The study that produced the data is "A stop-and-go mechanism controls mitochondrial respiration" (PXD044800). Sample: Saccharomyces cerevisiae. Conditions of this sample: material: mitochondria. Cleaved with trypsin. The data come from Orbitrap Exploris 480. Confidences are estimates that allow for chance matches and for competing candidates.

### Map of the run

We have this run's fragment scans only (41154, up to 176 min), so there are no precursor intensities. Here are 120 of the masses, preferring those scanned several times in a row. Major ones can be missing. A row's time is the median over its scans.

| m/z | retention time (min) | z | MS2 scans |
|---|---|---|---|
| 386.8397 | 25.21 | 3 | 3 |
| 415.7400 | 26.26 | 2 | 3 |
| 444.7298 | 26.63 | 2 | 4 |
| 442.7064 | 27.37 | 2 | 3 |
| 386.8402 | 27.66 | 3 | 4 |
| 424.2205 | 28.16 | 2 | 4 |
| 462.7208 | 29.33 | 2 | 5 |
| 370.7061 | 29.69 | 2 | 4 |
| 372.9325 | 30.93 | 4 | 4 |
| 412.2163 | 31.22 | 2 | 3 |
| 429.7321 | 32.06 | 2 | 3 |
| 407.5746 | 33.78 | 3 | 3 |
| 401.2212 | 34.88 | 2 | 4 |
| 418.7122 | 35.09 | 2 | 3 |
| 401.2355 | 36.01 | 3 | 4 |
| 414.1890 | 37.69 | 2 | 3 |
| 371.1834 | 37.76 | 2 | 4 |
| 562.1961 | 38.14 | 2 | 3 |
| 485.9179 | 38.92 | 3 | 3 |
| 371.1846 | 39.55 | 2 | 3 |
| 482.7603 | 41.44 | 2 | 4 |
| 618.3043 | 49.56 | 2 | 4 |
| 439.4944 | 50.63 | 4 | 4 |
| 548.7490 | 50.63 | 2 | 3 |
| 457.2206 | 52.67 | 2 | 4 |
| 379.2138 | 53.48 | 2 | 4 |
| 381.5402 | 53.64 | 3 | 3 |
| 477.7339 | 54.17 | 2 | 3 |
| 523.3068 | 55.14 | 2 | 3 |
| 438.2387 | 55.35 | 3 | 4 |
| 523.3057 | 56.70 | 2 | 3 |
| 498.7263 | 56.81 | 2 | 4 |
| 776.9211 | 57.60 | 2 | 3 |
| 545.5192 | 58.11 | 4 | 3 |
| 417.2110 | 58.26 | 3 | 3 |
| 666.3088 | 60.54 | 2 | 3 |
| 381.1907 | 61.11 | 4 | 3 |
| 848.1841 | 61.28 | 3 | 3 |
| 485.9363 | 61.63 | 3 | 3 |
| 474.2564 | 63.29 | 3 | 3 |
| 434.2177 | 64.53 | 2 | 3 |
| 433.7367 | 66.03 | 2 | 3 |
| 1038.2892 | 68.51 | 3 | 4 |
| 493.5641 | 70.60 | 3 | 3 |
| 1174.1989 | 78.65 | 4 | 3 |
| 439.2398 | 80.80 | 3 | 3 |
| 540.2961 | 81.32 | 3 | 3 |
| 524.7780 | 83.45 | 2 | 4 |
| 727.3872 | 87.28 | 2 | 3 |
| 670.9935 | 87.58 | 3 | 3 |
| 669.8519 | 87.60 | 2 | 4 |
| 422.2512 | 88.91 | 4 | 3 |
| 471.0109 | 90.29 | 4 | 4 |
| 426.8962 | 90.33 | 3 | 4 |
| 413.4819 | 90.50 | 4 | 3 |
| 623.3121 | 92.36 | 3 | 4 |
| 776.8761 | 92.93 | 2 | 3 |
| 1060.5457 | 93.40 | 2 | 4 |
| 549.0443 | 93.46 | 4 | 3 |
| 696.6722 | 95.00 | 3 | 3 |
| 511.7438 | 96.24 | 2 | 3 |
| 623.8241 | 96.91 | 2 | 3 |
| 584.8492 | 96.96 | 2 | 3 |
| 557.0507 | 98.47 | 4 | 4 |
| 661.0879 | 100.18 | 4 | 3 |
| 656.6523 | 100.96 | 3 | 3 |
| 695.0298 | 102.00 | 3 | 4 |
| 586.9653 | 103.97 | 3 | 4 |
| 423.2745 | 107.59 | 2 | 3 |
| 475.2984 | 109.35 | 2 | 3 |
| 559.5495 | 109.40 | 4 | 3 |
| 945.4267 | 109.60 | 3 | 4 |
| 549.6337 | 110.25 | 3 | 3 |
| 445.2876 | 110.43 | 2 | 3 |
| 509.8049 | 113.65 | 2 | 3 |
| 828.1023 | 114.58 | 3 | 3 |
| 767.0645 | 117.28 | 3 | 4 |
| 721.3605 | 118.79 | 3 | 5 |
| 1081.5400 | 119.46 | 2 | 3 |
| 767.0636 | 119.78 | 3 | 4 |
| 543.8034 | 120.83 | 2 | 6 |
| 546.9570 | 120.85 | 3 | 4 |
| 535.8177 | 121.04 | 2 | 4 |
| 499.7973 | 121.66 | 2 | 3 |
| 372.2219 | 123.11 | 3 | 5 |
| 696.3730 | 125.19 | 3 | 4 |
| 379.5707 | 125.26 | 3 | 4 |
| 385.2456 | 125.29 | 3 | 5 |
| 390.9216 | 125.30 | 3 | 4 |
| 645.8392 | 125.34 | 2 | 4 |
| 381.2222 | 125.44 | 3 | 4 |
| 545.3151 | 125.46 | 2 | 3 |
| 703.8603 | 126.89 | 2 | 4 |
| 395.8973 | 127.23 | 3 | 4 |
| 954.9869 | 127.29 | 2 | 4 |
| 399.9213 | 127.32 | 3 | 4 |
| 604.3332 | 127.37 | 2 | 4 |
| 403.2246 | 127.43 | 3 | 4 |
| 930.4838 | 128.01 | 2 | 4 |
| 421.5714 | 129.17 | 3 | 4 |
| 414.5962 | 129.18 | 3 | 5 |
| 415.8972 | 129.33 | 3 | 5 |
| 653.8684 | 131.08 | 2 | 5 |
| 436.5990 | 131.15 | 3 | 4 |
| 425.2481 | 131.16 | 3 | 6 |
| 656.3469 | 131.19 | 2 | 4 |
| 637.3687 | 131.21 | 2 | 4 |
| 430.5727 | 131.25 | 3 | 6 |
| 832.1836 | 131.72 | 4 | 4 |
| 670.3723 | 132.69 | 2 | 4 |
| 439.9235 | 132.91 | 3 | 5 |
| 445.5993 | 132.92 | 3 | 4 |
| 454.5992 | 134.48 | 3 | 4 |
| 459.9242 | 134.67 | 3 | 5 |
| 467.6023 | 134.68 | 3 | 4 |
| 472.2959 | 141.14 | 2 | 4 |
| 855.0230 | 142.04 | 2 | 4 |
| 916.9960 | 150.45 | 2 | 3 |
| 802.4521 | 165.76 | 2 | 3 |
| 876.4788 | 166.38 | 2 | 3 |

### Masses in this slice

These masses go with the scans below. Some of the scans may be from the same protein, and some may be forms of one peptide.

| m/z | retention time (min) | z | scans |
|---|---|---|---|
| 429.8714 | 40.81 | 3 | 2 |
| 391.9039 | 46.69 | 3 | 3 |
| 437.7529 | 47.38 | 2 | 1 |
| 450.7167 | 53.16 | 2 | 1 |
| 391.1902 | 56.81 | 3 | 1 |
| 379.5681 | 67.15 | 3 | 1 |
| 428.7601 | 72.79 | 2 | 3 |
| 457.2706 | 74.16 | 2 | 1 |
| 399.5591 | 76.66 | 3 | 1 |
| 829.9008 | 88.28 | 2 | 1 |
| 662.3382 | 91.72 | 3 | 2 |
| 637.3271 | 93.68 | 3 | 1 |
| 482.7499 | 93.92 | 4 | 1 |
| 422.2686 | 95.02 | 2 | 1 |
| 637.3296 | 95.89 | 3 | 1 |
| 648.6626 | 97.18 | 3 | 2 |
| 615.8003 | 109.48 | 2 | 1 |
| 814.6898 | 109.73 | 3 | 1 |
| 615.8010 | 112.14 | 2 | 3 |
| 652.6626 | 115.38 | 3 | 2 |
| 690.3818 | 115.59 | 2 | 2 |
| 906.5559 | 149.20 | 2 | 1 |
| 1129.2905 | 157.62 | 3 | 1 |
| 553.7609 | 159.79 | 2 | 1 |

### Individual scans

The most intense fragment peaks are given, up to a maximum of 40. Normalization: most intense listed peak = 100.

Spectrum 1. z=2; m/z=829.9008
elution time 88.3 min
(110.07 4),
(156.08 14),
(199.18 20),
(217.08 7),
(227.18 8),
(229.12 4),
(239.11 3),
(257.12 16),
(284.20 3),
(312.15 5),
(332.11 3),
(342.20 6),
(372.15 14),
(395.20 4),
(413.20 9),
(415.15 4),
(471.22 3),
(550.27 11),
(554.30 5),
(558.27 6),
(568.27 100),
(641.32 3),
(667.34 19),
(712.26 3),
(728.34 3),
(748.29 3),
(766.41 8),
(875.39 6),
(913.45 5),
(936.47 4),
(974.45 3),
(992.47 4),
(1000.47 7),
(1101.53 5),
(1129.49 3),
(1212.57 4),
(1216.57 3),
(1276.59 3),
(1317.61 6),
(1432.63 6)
Suggested sequence: LLDTDTSM(ox)VVPVDTH
Conf.: almost certain
From: Cytochrome c oxidase subunit 2 (COX2, P00410)
Assigned peaks:
- imm. H, 110.07
- y1, 156.08
- a2, 199.18
- DT internal, 217.08
- b2, 227.18
- LD internal, 229.12
- y2-H2O, 239.11
- y2, 257.12
- PVD internal, 312.15
- DTD internal, 332.11
- b3, 342.20
- y3, 372.15
- PVDT internal, 413.20
- y4, 471.22
- y5-H2O, 550.27
- b5, 558.27
- y5, 568.27
- b6-H2O, 641.32
- y6, 667.34
- b7-H2O, 728.34
- y7, 766.41
- b8-H2O, 875.39
- y8, 913.45
- b9-H2O, 974.45
- b9, 992.47
- y9, 1000.47
- y10, 1101.53
- y12, 1317.61
- y13, 1432.63

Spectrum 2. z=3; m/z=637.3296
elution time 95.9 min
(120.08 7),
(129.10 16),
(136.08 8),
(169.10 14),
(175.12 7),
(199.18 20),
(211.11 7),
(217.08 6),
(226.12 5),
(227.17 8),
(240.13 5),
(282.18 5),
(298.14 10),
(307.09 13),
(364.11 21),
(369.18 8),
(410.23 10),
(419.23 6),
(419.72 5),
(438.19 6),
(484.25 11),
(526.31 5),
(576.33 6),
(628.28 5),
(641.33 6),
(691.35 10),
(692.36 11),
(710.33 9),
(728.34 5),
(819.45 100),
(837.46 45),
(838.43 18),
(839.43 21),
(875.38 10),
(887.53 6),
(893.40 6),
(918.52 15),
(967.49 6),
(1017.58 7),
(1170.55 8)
Compared with scan 1, this peptide measures about 251.18 Da heavier. The peaks in common include that scan's b2. Moved by the same mass: that scan's y5 to 819.45 (y7 here), y6 to 918.52 (y8 here), y7 to 1017.58 (y9 here).
Suggested sequence: LLDTDTSM(ox)VVPVD(-h2o)THIR
Conf.: about even
From: Cytochrome c oxidase subunit 2 (COX2, P00410), if the peptide is right
Assigned peaks:
- y1, 175.12
- a2, 199.18
- DT internal, 217.08
- b2, 227.17
- VD(-h2o)T internal, 298.14
- y7^2+, 410.23
- y4, 526.31
- b7-H2O, 728.34
- y7, 819.45
- b8-H2O, 875.38
- b8, 893.40
- y8, 918.52
- y9, 1017.58
- b11-H2O, 1170.55

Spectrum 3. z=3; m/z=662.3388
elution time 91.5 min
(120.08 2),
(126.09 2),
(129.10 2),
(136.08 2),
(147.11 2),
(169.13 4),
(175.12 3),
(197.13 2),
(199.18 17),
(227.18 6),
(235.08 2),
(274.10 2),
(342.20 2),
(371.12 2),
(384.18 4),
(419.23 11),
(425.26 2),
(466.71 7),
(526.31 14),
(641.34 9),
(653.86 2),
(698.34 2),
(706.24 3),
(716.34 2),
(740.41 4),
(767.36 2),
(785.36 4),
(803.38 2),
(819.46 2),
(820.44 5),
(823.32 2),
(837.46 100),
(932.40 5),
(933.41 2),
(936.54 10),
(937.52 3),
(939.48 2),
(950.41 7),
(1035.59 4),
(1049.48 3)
Suggested sequence: LLDTD(cam)TSM(ox)VVPVDTHIR
Conf.: more likely than not
Also possible: LLD(cam)TDTSM(ox)VVPVDTHIR (less likely)
The peaks do not settle the modification site.
From: Cytochrome c oxidase subunit 2 (COX2, P00410), if the peptide is right
Assigned peaks under the best match:
- VP-CO internal, 169.13
- y1, 175.12
- VP internal, 197.13
- a2, 199.18
- b2, 227.18
- SM(ox) internal, 235.08
- TD(cam) internal, 274.10
- b3, 342.20
- y7^2+, 419.23
- y3, 425.26
- y4, 526.31
- y5, 641.34
- b6-H2O, 698.34
- b6, 716.34
- y6, 740.41
- b7-H2O, 785.36
- b7, 803.38
- y7-H2O, 819.46
- y7, 837.46
- b8-H2O, 932.40
- b8, 950.41
- y9, 1035.59
- b9, 1049.48

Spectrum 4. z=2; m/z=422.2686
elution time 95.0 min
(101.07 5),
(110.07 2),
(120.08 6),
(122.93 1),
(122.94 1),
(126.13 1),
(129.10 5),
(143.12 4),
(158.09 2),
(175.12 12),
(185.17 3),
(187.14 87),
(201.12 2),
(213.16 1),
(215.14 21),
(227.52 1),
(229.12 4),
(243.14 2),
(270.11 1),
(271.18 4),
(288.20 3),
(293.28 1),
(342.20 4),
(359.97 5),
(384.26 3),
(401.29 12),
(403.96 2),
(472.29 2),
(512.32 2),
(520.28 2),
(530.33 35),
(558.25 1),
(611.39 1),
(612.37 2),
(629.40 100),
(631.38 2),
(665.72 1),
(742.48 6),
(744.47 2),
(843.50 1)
Suggested sequence: TLVELIR
Conf.: almost certain
From: Pentamidine resistance factor, mitochondrial (PNT1, P38969)
Assigned peaks:
- y1-NH3, 158.09
- y1, 175.12
- LV-CO internal, 185.17
- a2, 187.14
- VE-CO internal, 201.12
- LV internal, 213.16
- b2, 215.14
- VE internal, 229.12
- y2-NH3, 271.18
- y2, 288.20
- LVE internal, 342.20
- y3-NH3, 384.26
- y3, 401.29
- y4-H2O, 512.32
- y4, 530.33
- y5-H2O, 611.39
- y5-NH3, 612.37
- y5, 629.40
- y6, 742.48

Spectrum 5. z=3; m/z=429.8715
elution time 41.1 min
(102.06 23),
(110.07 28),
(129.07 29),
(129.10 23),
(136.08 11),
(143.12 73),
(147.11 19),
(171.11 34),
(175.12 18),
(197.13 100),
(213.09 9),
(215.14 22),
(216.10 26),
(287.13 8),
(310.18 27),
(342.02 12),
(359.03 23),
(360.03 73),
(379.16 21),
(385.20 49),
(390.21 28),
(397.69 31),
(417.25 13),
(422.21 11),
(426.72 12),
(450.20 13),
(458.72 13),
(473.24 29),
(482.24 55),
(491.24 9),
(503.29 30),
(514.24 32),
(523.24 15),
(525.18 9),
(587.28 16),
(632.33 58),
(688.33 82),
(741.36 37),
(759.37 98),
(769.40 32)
Suggested sequence: EIEM(ox)HEINTR
Conf.: almost certain
From: Pentamidine resistance factor, mitochondrial (PNT1, P38969)
Assigned peaks:
- a1, 102.06
- imm. H, 110.07
- y1, 175.12
- a2, 215.14
- y6^2+, 385.20
- y3, 390.21
- y7-CH4SO^2+, 426.72
- y7^2+, 458.72
- y8-CH4SO^2+, 491.24
- y4, 503.29
- y8-H2O^2+, 514.24
- y8^2+, 523.24
- y5, 632.33
- y6, 769.40
Apparently also in the isolation window: VATNYYK (2+), giving y1 147.11, b2 171.11, y2 310.18, y3 473.24, y4 587.28, y5 688.33, y6 759.37

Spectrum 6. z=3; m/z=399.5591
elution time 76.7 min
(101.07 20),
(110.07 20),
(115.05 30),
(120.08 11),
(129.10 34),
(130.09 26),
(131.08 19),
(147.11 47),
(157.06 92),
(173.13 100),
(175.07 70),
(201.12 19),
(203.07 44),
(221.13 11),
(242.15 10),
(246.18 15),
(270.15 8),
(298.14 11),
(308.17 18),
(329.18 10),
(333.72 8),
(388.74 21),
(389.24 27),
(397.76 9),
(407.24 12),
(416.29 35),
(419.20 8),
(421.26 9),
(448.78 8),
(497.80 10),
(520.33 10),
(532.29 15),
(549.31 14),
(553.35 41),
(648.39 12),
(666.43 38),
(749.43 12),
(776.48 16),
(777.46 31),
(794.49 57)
Suggested sequence: SDSIQLHGLVK
Conf.: almost certain
From: Pentamidine resistance factor, mitochondrial (PNT1, P38969)
Assigned peaks:
- imm. Q, 101.07
- imm. H, 110.07
- y1-H2O, 129.10
- y1-NH3, 130.09
- y1, 147.11
- SI-CO internal, 173.13
- a2, 175.07
- SI internal, 201.12
- b2, 203.07
- IQ internal, 242.15
- y2, 246.18
- LHG internal, 308.17
- SIQ internal, 329.18
- y6^2+, 333.72
- y7-NH3^2+, 389.24
- HGLV internal, 407.24
- y4, 416.29
- LHGL internal, 421.26
- y9^2+, 497.80
- y5, 553.35
- y6, 666.43
- y7-NH3, 777.46
- y7, 794.49

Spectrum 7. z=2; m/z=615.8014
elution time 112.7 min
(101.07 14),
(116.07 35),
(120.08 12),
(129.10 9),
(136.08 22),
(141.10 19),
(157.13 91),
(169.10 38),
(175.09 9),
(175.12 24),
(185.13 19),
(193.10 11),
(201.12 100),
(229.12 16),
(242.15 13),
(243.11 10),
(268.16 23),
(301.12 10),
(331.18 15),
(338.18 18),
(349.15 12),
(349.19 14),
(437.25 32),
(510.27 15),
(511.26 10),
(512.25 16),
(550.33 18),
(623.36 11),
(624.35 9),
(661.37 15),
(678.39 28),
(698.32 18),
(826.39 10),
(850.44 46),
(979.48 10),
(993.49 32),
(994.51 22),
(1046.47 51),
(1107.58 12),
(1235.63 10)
Suggested sequence: AIGYQWYW(ox)K
Conf.: more likely than not
From: Cytochrome c oxidase subunit 2 (COX2, P00410), if the peptide is right
Assigned peaks:
- imm. Q, 101.07
- y1-H2O, 129.10
- imm. Y, 136.08
- a2, 157.13
- b2, 185.13
- b3, 242.15
- y2-H2O, 331.18
- y2, 349.19
- y3, 512.25
- y5, 826.39
- y7, 1046.47

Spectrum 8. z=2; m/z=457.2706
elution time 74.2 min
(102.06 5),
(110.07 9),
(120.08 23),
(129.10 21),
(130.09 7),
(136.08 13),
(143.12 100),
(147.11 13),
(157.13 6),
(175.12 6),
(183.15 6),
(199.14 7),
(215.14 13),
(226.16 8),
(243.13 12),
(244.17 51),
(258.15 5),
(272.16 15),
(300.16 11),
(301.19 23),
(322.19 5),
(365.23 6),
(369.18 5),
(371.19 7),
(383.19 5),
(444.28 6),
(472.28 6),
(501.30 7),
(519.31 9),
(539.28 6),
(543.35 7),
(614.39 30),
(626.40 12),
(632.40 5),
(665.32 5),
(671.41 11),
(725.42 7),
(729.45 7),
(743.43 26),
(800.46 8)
Suggested sequence: (cam)-IEAVSLPK
Conf.: more likely than not
From: Cytochrome c oxidase subunit 2 (COX2, P00410), if the peptide is right
Assigned peaks:
- imm. E, 102.06
- y1-H2O, 129.10
- y1-NH3, 130.09
- a1, 143.12
- y1, 147.11
- y2-H2O, 226.16
- y2, 244.17
- AVS internal, 258.15
- a2, 272.16
- b2, 300.16
- b3, 371.19
- y4, 444.28
- b5-H2O, 539.28
- y5, 543.35
- y6, 614.39
- y7-H2O, 725.42
- y7, 743.43

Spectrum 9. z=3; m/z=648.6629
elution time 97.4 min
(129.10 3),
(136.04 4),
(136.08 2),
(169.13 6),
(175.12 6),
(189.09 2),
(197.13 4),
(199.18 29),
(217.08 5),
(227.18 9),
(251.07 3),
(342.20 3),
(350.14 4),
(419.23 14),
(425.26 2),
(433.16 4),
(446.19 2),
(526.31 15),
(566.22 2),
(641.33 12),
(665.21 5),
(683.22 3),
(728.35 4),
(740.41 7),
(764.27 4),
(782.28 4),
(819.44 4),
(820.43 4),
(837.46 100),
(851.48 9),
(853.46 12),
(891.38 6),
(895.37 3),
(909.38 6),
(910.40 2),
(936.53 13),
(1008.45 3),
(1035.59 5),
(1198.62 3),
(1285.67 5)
Against scan 1, this peptide measures about 285.18 Da heavier. Shared peaks include that scan's b2 and b3. Moved by the same mass: scan 1's y8 to 1198.62 (y10 here), y9 to 1285.67 (y11 here).
Suggested sequence: LLDTDTSM(diox)VVPVDTHIR
Conf.: highly likely
From: Cytochrome c oxidase subunit 2 (COX2, P00410)
Assigned peaks:
- VP-CO internal, 169.13
- y1, 175.12
- TS internal, 189.09
- VP internal, 197.13
- a2, 199.18
- DT internal, 217.08
- b2, 227.18
- SM(diox) internal, 251.07
- b3, 342.20
- SM(diox)V internal, 350.14
- y7^2+, 419.23
- y3, 425.26
- DTDT internal, 433.16
- y4, 526.31
- y5, 641.33
- b7-H2O, 728.35
- y6, 740.41
- y7-H2O, 819.44
- y7-NH3, 820.43
- y7, 837.46
- b8-H2O, 891.38
- b8, 909.38
- y8, 936.53
- b9, 1008.45
- y9, 1035.59
- y10, 1198.62
- y11, 1285.67

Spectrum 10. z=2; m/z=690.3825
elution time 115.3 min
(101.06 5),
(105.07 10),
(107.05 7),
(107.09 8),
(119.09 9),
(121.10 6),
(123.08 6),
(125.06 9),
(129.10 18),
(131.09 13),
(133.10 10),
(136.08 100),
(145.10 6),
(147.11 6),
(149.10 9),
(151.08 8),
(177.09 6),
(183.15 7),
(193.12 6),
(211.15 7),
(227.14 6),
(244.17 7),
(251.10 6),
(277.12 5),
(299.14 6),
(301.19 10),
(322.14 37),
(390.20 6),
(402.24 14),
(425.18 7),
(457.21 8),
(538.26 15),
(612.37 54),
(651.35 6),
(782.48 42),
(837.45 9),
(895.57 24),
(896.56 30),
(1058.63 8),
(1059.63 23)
Suggested sequence: TGYYLGIPLTGPK
Conf.: almost certain
From: Small ribosomal subunit protein uS10m (RSM10, Q03201)
Assigned peaks:
- y1-H2O, 129.10
- imm. Y, 136.08
- y1, 147.11
- IP-CO internal, 183.15
- IP internal, 211.15
- y2-NH3, 227.14
- y2, 244.17
- y3, 301.19
- b3, 322.14
- y4, 402.24
- y6, 612.37
- y8, 782.48
- y9, 895.57
- y10, 1058.63

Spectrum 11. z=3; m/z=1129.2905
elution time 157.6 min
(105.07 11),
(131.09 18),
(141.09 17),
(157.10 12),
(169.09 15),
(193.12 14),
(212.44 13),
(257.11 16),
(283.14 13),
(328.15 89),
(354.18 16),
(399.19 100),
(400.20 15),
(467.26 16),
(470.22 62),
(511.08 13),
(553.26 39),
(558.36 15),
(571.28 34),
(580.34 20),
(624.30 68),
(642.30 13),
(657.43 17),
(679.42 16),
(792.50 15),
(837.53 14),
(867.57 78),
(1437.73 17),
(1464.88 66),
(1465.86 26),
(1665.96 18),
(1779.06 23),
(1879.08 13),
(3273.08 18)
Suggested sequence: (fo)-DLAAATAESAPNAAILVISNPVNSTVPIVAQVLK
Conf.: about even
From: Malate dehydrogenase, mitochondrial (MDH1, P17505), if the peptide is right
Assigned peaks:
- b2, 257.11
- APN internal, 283.14
- b3, 328.15
- APNA internal, 354.18
- b4, 399.19
- PNAAI internal, 467.26
- b5, 470.22
- b6-H2O, 553.26
- y5, 558.36
- b6, 571.28
- PNAAIL internal, 580.34
- b7-H2O, 624.30
- b7, 642.30
- y6, 657.43
- y8, 867.57
- y14, 1464.88
- y16, 1665.96
- y17, 1779.06

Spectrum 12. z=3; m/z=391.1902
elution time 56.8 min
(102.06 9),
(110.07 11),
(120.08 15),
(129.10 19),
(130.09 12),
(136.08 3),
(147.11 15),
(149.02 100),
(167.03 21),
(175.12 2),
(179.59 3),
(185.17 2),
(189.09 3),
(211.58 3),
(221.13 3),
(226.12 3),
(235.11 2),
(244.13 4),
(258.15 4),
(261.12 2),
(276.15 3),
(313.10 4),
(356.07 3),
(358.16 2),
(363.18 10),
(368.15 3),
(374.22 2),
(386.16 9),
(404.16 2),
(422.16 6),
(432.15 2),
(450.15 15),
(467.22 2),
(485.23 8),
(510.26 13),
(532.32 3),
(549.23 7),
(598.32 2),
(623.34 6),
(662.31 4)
Suggested sequence: (fo)-M(ox)HHVLFSEK
Conf.: more likely than not
Also possible: (fo)-MH(ox)HVLFSEK (less likely)
The peaks do not settle the modification site.
From: MIOREX complex component 3 (MRX3, P38172)
Assigned peaks under the best match:
- imm. E, 102.06
- imm. H, 110.07
- imm. F, 120.08
- y1-H2O, 129.10
- y1-NH3, 130.09
- y1, 147.11
- y2-H2O, 258.15
- y2, 276.15
- b2, 313.10
- y3, 363.18
- b3-CH4SO, 386.16
- a3, 422.16
- b3-H2O, 432.15
- b3, 450.15
- b4-CH4SO, 485.23
- y4, 510.26
- b4, 549.23
- y5, 623.34
- b5, 662.31

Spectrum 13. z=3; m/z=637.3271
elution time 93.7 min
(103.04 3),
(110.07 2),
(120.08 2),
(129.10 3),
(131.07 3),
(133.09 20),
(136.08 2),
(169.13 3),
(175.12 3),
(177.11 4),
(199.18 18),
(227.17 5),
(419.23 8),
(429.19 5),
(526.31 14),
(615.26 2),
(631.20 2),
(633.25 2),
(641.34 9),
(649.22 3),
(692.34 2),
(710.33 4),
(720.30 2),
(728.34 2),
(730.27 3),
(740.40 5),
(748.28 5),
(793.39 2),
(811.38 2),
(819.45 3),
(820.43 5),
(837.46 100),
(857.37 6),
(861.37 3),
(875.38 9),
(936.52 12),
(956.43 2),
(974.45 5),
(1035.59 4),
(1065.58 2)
Suggested sequence: LLD(-h2o)TDTSM(ox)VVPVDTHIR
Conf.: less likely
Also possible: LLDTD(-h2o)TSM(ox)VVPVDTHIR (less likely); LLDT(-h2o)DTSM(ox)VVPVDTHIR (less likely); LLDTDT(-h2o)SM(ox)VVPVDTHIR (less likely)
The peaks do not settle the modification site.
From: Cytochrome c oxidase subunit 2 (COX2, P00410), if the peptide is right
Assigned peaks under the best match:
- imm. H, 110.07
- y1, 175.12
- a2, 199.18
- b2, 227.17
- y7^2+, 419.23
- y4, 526.31
- y5, 641.34
- b7-H2O, 710.33
- b7, 728.34
- y6, 740.40
- b8-CH4SO, 811.38
- y7-H2O, 819.45
- y7-NH3, 820.43
- y7, 837.46
- b8-H2O, 857.37
- b8, 875.38
- y8, 936.52
- b9-H2O, 956.43
- b9, 974.45
- y9, 1035.59

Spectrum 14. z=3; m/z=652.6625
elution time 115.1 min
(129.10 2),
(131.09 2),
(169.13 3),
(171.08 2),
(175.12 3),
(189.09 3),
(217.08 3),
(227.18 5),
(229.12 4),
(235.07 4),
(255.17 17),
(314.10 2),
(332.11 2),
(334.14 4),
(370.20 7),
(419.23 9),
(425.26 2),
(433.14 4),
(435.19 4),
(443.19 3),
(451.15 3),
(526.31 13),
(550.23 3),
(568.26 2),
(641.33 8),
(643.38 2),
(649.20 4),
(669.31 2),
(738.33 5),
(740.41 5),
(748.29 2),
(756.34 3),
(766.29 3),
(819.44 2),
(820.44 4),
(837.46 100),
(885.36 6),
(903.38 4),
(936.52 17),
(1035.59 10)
Relative to scan 9, the neutral mass is about 12.00 Da heavier. Shared peaks include scan 9's y3, y4, y5, y6, y7, y7^2+, y8 and y9.
Suggested sequence: (fo)-LLDTDTSM(ox)VVPVDTHIR
Conf.: highly likely
From: Cytochrome c oxidase subunit 2 (COX2, P00410)
Assigned peaks:
- TS-H2O internal, 171.08
- y1, 175.12
- TS internal, 189.09
- DT internal, 217.08
- a2, 227.18
- LD internal, 229.12
- SM(ox) internal, 235.07
- b2, 255.17
- DTD-H2O internal, 314.10
- DTD internal, 332.11
- SM(ox)V internal, 334.14
- b3, 370.20
- y7^2+, 419.23
- y3, 425.26
- TSM(ox)V internal, 435.19
- DTSM(ox) internal, 451.15
- y4, 526.31
- b5-H2O, 568.26
- y5, 641.33
- b6-H2O, 669.31
- y6, 740.41
- b7-H2O, 756.34
- y7-H2O, 819.44
- y7-NH3, 820.44
- y7, 837.46
- b8-H2O, 903.38
- y8, 936.52
- y9, 1035.59

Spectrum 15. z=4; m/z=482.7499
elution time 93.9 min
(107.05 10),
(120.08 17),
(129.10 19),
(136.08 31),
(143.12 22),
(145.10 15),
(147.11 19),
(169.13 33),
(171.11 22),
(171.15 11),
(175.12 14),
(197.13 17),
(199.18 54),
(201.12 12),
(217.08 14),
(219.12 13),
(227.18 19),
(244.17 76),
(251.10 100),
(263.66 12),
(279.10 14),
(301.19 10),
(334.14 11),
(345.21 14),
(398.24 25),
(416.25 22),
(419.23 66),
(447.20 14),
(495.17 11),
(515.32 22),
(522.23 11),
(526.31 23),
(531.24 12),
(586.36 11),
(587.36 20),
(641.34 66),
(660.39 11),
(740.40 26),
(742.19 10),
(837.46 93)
Compared with scan 14, this peptide measures about 28.00 Da lighter. The peaks in common include scan 14's y1, y4, y5, y6, y7 and y7^2+. Moved by the same mass: scan 14's b2 to 227.18.
Suggested sequence: LLDTDTSM(ox)VVPVDTHIR
Conf.: highly likely
From: Cytochrome c oxidase subunit 2 (COX2, P00410)
Assigned peaks:
- y1, 175.12
- a2, 199.18
- b2, 227.18
- y4^2+, 263.66
- SM(ox)V internal, 334.14
- y7^2+, 419.23
- y4, 526.31
- y5, 641.34
- y6, 740.40
- y7, 837.46

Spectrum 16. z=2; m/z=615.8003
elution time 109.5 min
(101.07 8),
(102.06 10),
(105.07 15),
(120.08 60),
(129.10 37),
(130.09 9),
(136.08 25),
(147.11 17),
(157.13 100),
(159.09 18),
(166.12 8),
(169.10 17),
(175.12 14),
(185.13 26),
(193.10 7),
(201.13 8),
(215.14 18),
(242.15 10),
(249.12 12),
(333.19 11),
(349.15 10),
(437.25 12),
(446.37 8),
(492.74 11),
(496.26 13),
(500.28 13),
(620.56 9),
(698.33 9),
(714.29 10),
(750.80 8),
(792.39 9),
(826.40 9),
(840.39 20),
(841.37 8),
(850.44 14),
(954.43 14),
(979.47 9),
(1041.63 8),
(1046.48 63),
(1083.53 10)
Suggested sequence: AIGYQW(ox)YWK
Conf.: highly likely
From: Cytochrome c oxidase subunit 2 (COX2, P00410)
Assigned peaks:
- imm. Q, 101.07
- y1-H2O, 129.10
- y1-NH3, 130.09
- imm. Y, 136.08
- y1, 147.11
- a2, 157.13
- imm. W, 159.09
- b2, 185.13
- b3, 242.15
- y2, 333.19
- GYQ internal, 349.15
- y3, 496.26
- y4, 698.33
- y5, 826.40
- y7, 1046.48

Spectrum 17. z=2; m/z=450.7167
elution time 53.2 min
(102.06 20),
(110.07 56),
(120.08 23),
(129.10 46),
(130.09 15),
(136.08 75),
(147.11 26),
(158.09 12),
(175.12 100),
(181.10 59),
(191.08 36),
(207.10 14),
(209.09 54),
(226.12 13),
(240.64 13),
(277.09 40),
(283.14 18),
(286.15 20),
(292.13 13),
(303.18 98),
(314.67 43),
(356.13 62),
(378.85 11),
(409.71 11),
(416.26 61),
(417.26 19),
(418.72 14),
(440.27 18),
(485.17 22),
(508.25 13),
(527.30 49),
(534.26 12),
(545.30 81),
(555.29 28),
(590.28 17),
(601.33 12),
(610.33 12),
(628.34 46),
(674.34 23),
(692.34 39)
Suggested sequence: (pyro)-QPM(ox)ELQR
Conf.: almost certain
From: MIOREX complex component 3 (MRX3, P38172)
Assigned peaks:
- imm. E, 102.06
- y1-NH3, 158.09
- y1, 175.12
- a2, 181.10
- b2-H2O, 191.08
- b2, 209.09
- M(ox)E internal, 277.09
- y2-NH3, 286.15
- y2, 303.18
- b3, 356.13
- y3, 416.26
- prec-CH4SO^2+, 418.72
- b4, 485.17
- y4-H2O, 527.30
- b5-CH4SO, 534.26
- y4, 545.30
- y5-CH4SO, 628.34
- y5-H2O, 674.34
- y5, 692.34

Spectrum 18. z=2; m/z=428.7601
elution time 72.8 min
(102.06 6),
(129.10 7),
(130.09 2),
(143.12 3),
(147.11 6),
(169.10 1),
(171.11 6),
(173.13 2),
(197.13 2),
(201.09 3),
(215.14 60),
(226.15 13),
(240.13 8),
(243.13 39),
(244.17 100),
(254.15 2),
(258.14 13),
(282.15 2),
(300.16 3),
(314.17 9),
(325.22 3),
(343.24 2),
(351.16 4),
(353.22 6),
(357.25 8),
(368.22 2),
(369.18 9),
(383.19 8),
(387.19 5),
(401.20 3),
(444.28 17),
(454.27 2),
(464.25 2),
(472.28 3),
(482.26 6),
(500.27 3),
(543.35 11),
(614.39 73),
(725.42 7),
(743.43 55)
Suggested sequence: IEAVSLPK
Conf.: almost certain
From: Cytochrome c oxidase subunit 2 (COX2, P00410)
Assigned peaks:
- imm. E, 102.06
- y1-H2O, 129.10
- y1-NH3, 130.09
- AV-CO internal, 143.12
- y1, 147.11
- AV internal, 171.11
- EA internal, 201.09
- a2, 215.14
- y2-H2O, 226.15
- AVS-H2O internal, 240.13
- b2, 243.13
- y2, 244.17
- AVS internal, 258.14
- EAV-H2O internal, 282.15
- EAV internal, 300.16
- b3, 314.17
- y3, 357.25
- EAVS internal, 387.19
- y4, 444.28
- a5, 472.28
- b5-H2O, 482.26
- b5, 500.27
- y5, 543.35
- y6, 614.39
- y7-H2O, 725.42
- y7, 743.43

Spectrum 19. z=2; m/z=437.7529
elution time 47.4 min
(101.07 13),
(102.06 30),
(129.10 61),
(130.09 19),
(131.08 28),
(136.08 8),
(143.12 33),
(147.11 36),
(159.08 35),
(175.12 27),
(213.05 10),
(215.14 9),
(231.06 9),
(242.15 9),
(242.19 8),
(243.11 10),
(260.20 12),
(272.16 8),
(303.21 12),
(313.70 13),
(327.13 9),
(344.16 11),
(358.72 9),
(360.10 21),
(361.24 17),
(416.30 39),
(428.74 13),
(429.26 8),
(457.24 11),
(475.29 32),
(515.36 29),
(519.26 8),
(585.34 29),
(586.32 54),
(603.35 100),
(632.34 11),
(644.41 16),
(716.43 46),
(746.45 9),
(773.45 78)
Suggested sequence: TGIQNTLK
Conf.: almost certain
From: Pentamidine resistance factor, mitochondrial (PNT1, P38969)
Assigned peaks:
- imm. Q, 101.07
- y1-H2O, 129.10
- y1-NH3, 130.09
- a2, 131.08
- y1, 147.11
- b2, 159.08
- TL internal, 215.14
- IQ internal, 242.15
- y2-H2O, 242.19
- QN internal, 243.11
- y2, 260.20
- b3, 272.16
- QNT internal, 344.16
- y6^2+, 358.72
- y3, 361.24
- y4, 475.29
- y5-H2O, 585.34
- y5-NH3, 586.32
- y5, 603.35
- y6, 716.43
- y7, 773.45

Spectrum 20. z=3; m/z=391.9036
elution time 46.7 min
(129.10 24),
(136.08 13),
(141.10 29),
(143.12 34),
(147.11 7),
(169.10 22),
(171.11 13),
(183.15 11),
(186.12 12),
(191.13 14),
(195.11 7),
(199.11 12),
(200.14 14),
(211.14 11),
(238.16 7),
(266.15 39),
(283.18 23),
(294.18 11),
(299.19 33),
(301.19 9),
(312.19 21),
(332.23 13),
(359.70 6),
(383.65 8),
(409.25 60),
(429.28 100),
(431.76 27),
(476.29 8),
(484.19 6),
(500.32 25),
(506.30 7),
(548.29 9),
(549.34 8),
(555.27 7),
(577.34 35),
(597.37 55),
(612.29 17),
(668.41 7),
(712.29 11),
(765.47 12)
Suggested sequence: no peptide assigned

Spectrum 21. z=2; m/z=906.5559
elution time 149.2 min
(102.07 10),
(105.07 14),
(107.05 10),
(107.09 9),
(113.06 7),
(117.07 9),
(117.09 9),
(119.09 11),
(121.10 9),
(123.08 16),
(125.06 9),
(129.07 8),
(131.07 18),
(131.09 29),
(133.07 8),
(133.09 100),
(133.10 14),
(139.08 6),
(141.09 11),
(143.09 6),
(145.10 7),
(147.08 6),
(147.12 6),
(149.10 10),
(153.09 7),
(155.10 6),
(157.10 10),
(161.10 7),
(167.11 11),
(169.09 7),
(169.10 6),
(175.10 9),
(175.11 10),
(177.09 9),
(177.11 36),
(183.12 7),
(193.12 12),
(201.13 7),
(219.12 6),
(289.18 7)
Suggested sequence: unassigned

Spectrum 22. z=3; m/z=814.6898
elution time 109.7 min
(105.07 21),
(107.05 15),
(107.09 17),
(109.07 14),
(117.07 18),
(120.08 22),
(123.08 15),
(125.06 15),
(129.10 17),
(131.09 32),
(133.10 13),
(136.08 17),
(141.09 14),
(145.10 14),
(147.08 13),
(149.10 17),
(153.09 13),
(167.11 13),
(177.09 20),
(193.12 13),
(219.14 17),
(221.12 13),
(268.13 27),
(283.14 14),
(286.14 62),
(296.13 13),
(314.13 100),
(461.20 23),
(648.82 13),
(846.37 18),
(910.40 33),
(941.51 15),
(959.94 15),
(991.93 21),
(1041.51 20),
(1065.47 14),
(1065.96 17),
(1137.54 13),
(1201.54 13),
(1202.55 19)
Suggested sequence: (fo)-EGVFYGAC(cam)SELC(cam)GTGHANM(ox)PIK
Conf.: less likely
From: Cytochrome c oxidase subunit 2 (COX2, P00410), if the peptide is right
Assigned peaks:
- imm. F, 120.08
- y1-H2O, 129.10
- imm. Y, 136.08
- a3, 286.14
- b3-H2O, 296.13
- b3, 314.13
- b4, 461.20
- y12-H2O^2+, 648.82
- y10, 1041.51
- y11, 1201.54

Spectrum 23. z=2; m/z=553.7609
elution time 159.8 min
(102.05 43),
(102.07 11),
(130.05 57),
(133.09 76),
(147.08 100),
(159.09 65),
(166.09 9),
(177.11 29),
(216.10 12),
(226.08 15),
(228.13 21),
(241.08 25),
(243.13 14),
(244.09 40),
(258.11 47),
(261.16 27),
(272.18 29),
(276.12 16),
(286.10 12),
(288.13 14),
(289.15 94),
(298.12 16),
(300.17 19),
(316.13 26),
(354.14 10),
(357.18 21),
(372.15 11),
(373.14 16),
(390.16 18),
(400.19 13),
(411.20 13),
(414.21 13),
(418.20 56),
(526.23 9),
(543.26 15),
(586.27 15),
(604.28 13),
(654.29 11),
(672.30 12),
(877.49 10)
Suggested sequence: (fo)-FLEWLNEQ
Conf.: more likely than not
From: Cytochrome c oxidase subunit 2 (COX2, P00410), if the peptide is right
Assigned peaks:
- imm. E, 102.05
- y1-NH3, 130.05
- y1, 147.08
- imm. W, 159.09
- NE-CO internal, 216.10
- NE-H2O internal, 226.08
- LN internal, 228.13
- LE internal, 243.13
- NE internal, 244.09
- y2-H2O, 258.11
- a2, 261.16
- WL-CO internal, 272.18
- y2, 276.12
- EW-CO internal, 288.13
- b2, 289.15
- EW-H2O internal, 298.12
- WL internal, 300.17
- EW internal, 316.13
- LNE internal, 357.18
- y3-H2O, 372.15
- y3-NH3, 373.14
- WLN internal, 414.21
- b3, 418.20
- EWLN internal, 543.26
- b4-H2O, 586.27
- b4, 604.28
- y5-NH3, 672.30

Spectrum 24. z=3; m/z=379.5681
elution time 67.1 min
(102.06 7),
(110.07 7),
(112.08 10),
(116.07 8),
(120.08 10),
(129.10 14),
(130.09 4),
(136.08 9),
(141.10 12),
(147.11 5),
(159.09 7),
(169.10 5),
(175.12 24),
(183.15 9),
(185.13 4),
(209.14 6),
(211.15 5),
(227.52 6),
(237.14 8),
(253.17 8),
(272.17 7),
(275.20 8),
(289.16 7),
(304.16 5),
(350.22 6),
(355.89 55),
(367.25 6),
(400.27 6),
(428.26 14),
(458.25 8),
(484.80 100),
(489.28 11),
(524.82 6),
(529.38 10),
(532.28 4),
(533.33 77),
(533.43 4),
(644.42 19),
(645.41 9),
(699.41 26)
Suggested sequence: APLRPLSINR
Conf.: almost certain
From: Pentamidine resistance factor, mitochondrial (PNT1, P38969)
Assigned peaks:
- a2, 141.10
- b2, 169.10
- y1, 175.12
- PL-CO internal, 183.15
- PL internal, 211.15
- y2, 289.16
- y9^3+, 355.89
- PLR internal, 367.25
- y7^2+, 428.26
- y8^2+, 484.80
- y4, 489.28
- y9-NH3^2+, 524.82
- y9^2+, 533.33
- y6, 699.41

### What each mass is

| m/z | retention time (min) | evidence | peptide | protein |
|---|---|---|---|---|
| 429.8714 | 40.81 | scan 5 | EIEM(ox)HEINTR | PNT1 |
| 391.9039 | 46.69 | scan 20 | unassigned | - |
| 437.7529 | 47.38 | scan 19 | TGIQNTLK | PNT1 |
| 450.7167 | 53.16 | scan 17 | (pyro)-QPM(ox)ELQR | MRX3 |
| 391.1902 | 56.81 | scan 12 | (fo)-M(ox)HHVLFSEK (site uncertain) | MRX3 |
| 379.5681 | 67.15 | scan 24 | APLRPLSINR | PNT1 |
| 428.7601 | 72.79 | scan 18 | IEAVSLPK | COX2 |
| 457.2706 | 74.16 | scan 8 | (cam)-IEAVSLPK (uncertain) | COX2, if the peptide is right |
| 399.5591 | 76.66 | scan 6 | SDSIQLHGLVK | PNT1 |
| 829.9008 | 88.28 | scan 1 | LLDTDTSM(ox)VVPVDTH | COX2 |
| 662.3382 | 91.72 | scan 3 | LLDTD(cam)TSM(ox)VVPVDTHIR (uncertain) | COX2, if the peptide is right |
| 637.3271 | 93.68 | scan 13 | LLD(-h2o)TDTSM(ox)VVPVDTHIR (only a guess) | COX2, if the peptide is right |
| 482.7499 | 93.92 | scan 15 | LLDTDTSM(ox)VVPVDTHIR | COX2 |
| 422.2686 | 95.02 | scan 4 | TLVELIR | PNT1 |
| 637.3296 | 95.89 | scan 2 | LLDTDTSM(ox)VVPVD(-h2o)THIR (uncertain) | COX2, if the peptide is right |
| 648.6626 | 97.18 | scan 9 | LLDTDTSM(diox)VVPVDTHIR | COX2 |
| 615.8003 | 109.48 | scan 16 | AIGYQW(ox)YWK | COX2 |
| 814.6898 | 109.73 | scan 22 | (fo)-EGVFYGAC(cam)SELC(cam)GTGHANM(ox)PIK (only a guess) | COX2, if the peptide is right |
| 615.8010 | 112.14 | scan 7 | AIGYQWYW(ox)K (uncertain) | COX2, if the peptide is right |
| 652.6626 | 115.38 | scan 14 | (fo)-LLDTDTSM(ox)VVPVDTHIR | COX2 |
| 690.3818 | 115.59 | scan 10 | TGYYLGIPLTGPK | RSM10 |
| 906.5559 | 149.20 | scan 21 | unassigned | - |
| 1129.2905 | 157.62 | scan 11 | (fo)-DLAAATAESAPNAAILVISNPVNSTVPIVAQVLK (only a guess) | MDH1, if the peptide is right |
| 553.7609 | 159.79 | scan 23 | (fo)-FLEWLNEQ (uncertain) | COX2, if the peptide is right |

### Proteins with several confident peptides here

- Scans 1, 9, 14, 15, 16 and 18: 4 peptides of Cytochrome c oxidase subunit 2 (COX2, P00410). These scans cover residues 119-127, 160-176 and 236-243 of its 251 residues. Scans 2, 3, 7, 8, 13, 22 and 23 may belong here too.
- Scans 4, 5, 6, 19 and 24: 5 peptides of Pentamidine resistance factor, mitochondrial (PNT1, P38969). These scans cover residues 19-29, 119-126, 151-160, 174-183 and 185-191 of its 423 residues.
- Scans 12 and 17: 2 peptides of MIOREX complex component 3 (MRX3, P38172). These scans cover residues 60-66 and 88-96 of its 270 residues.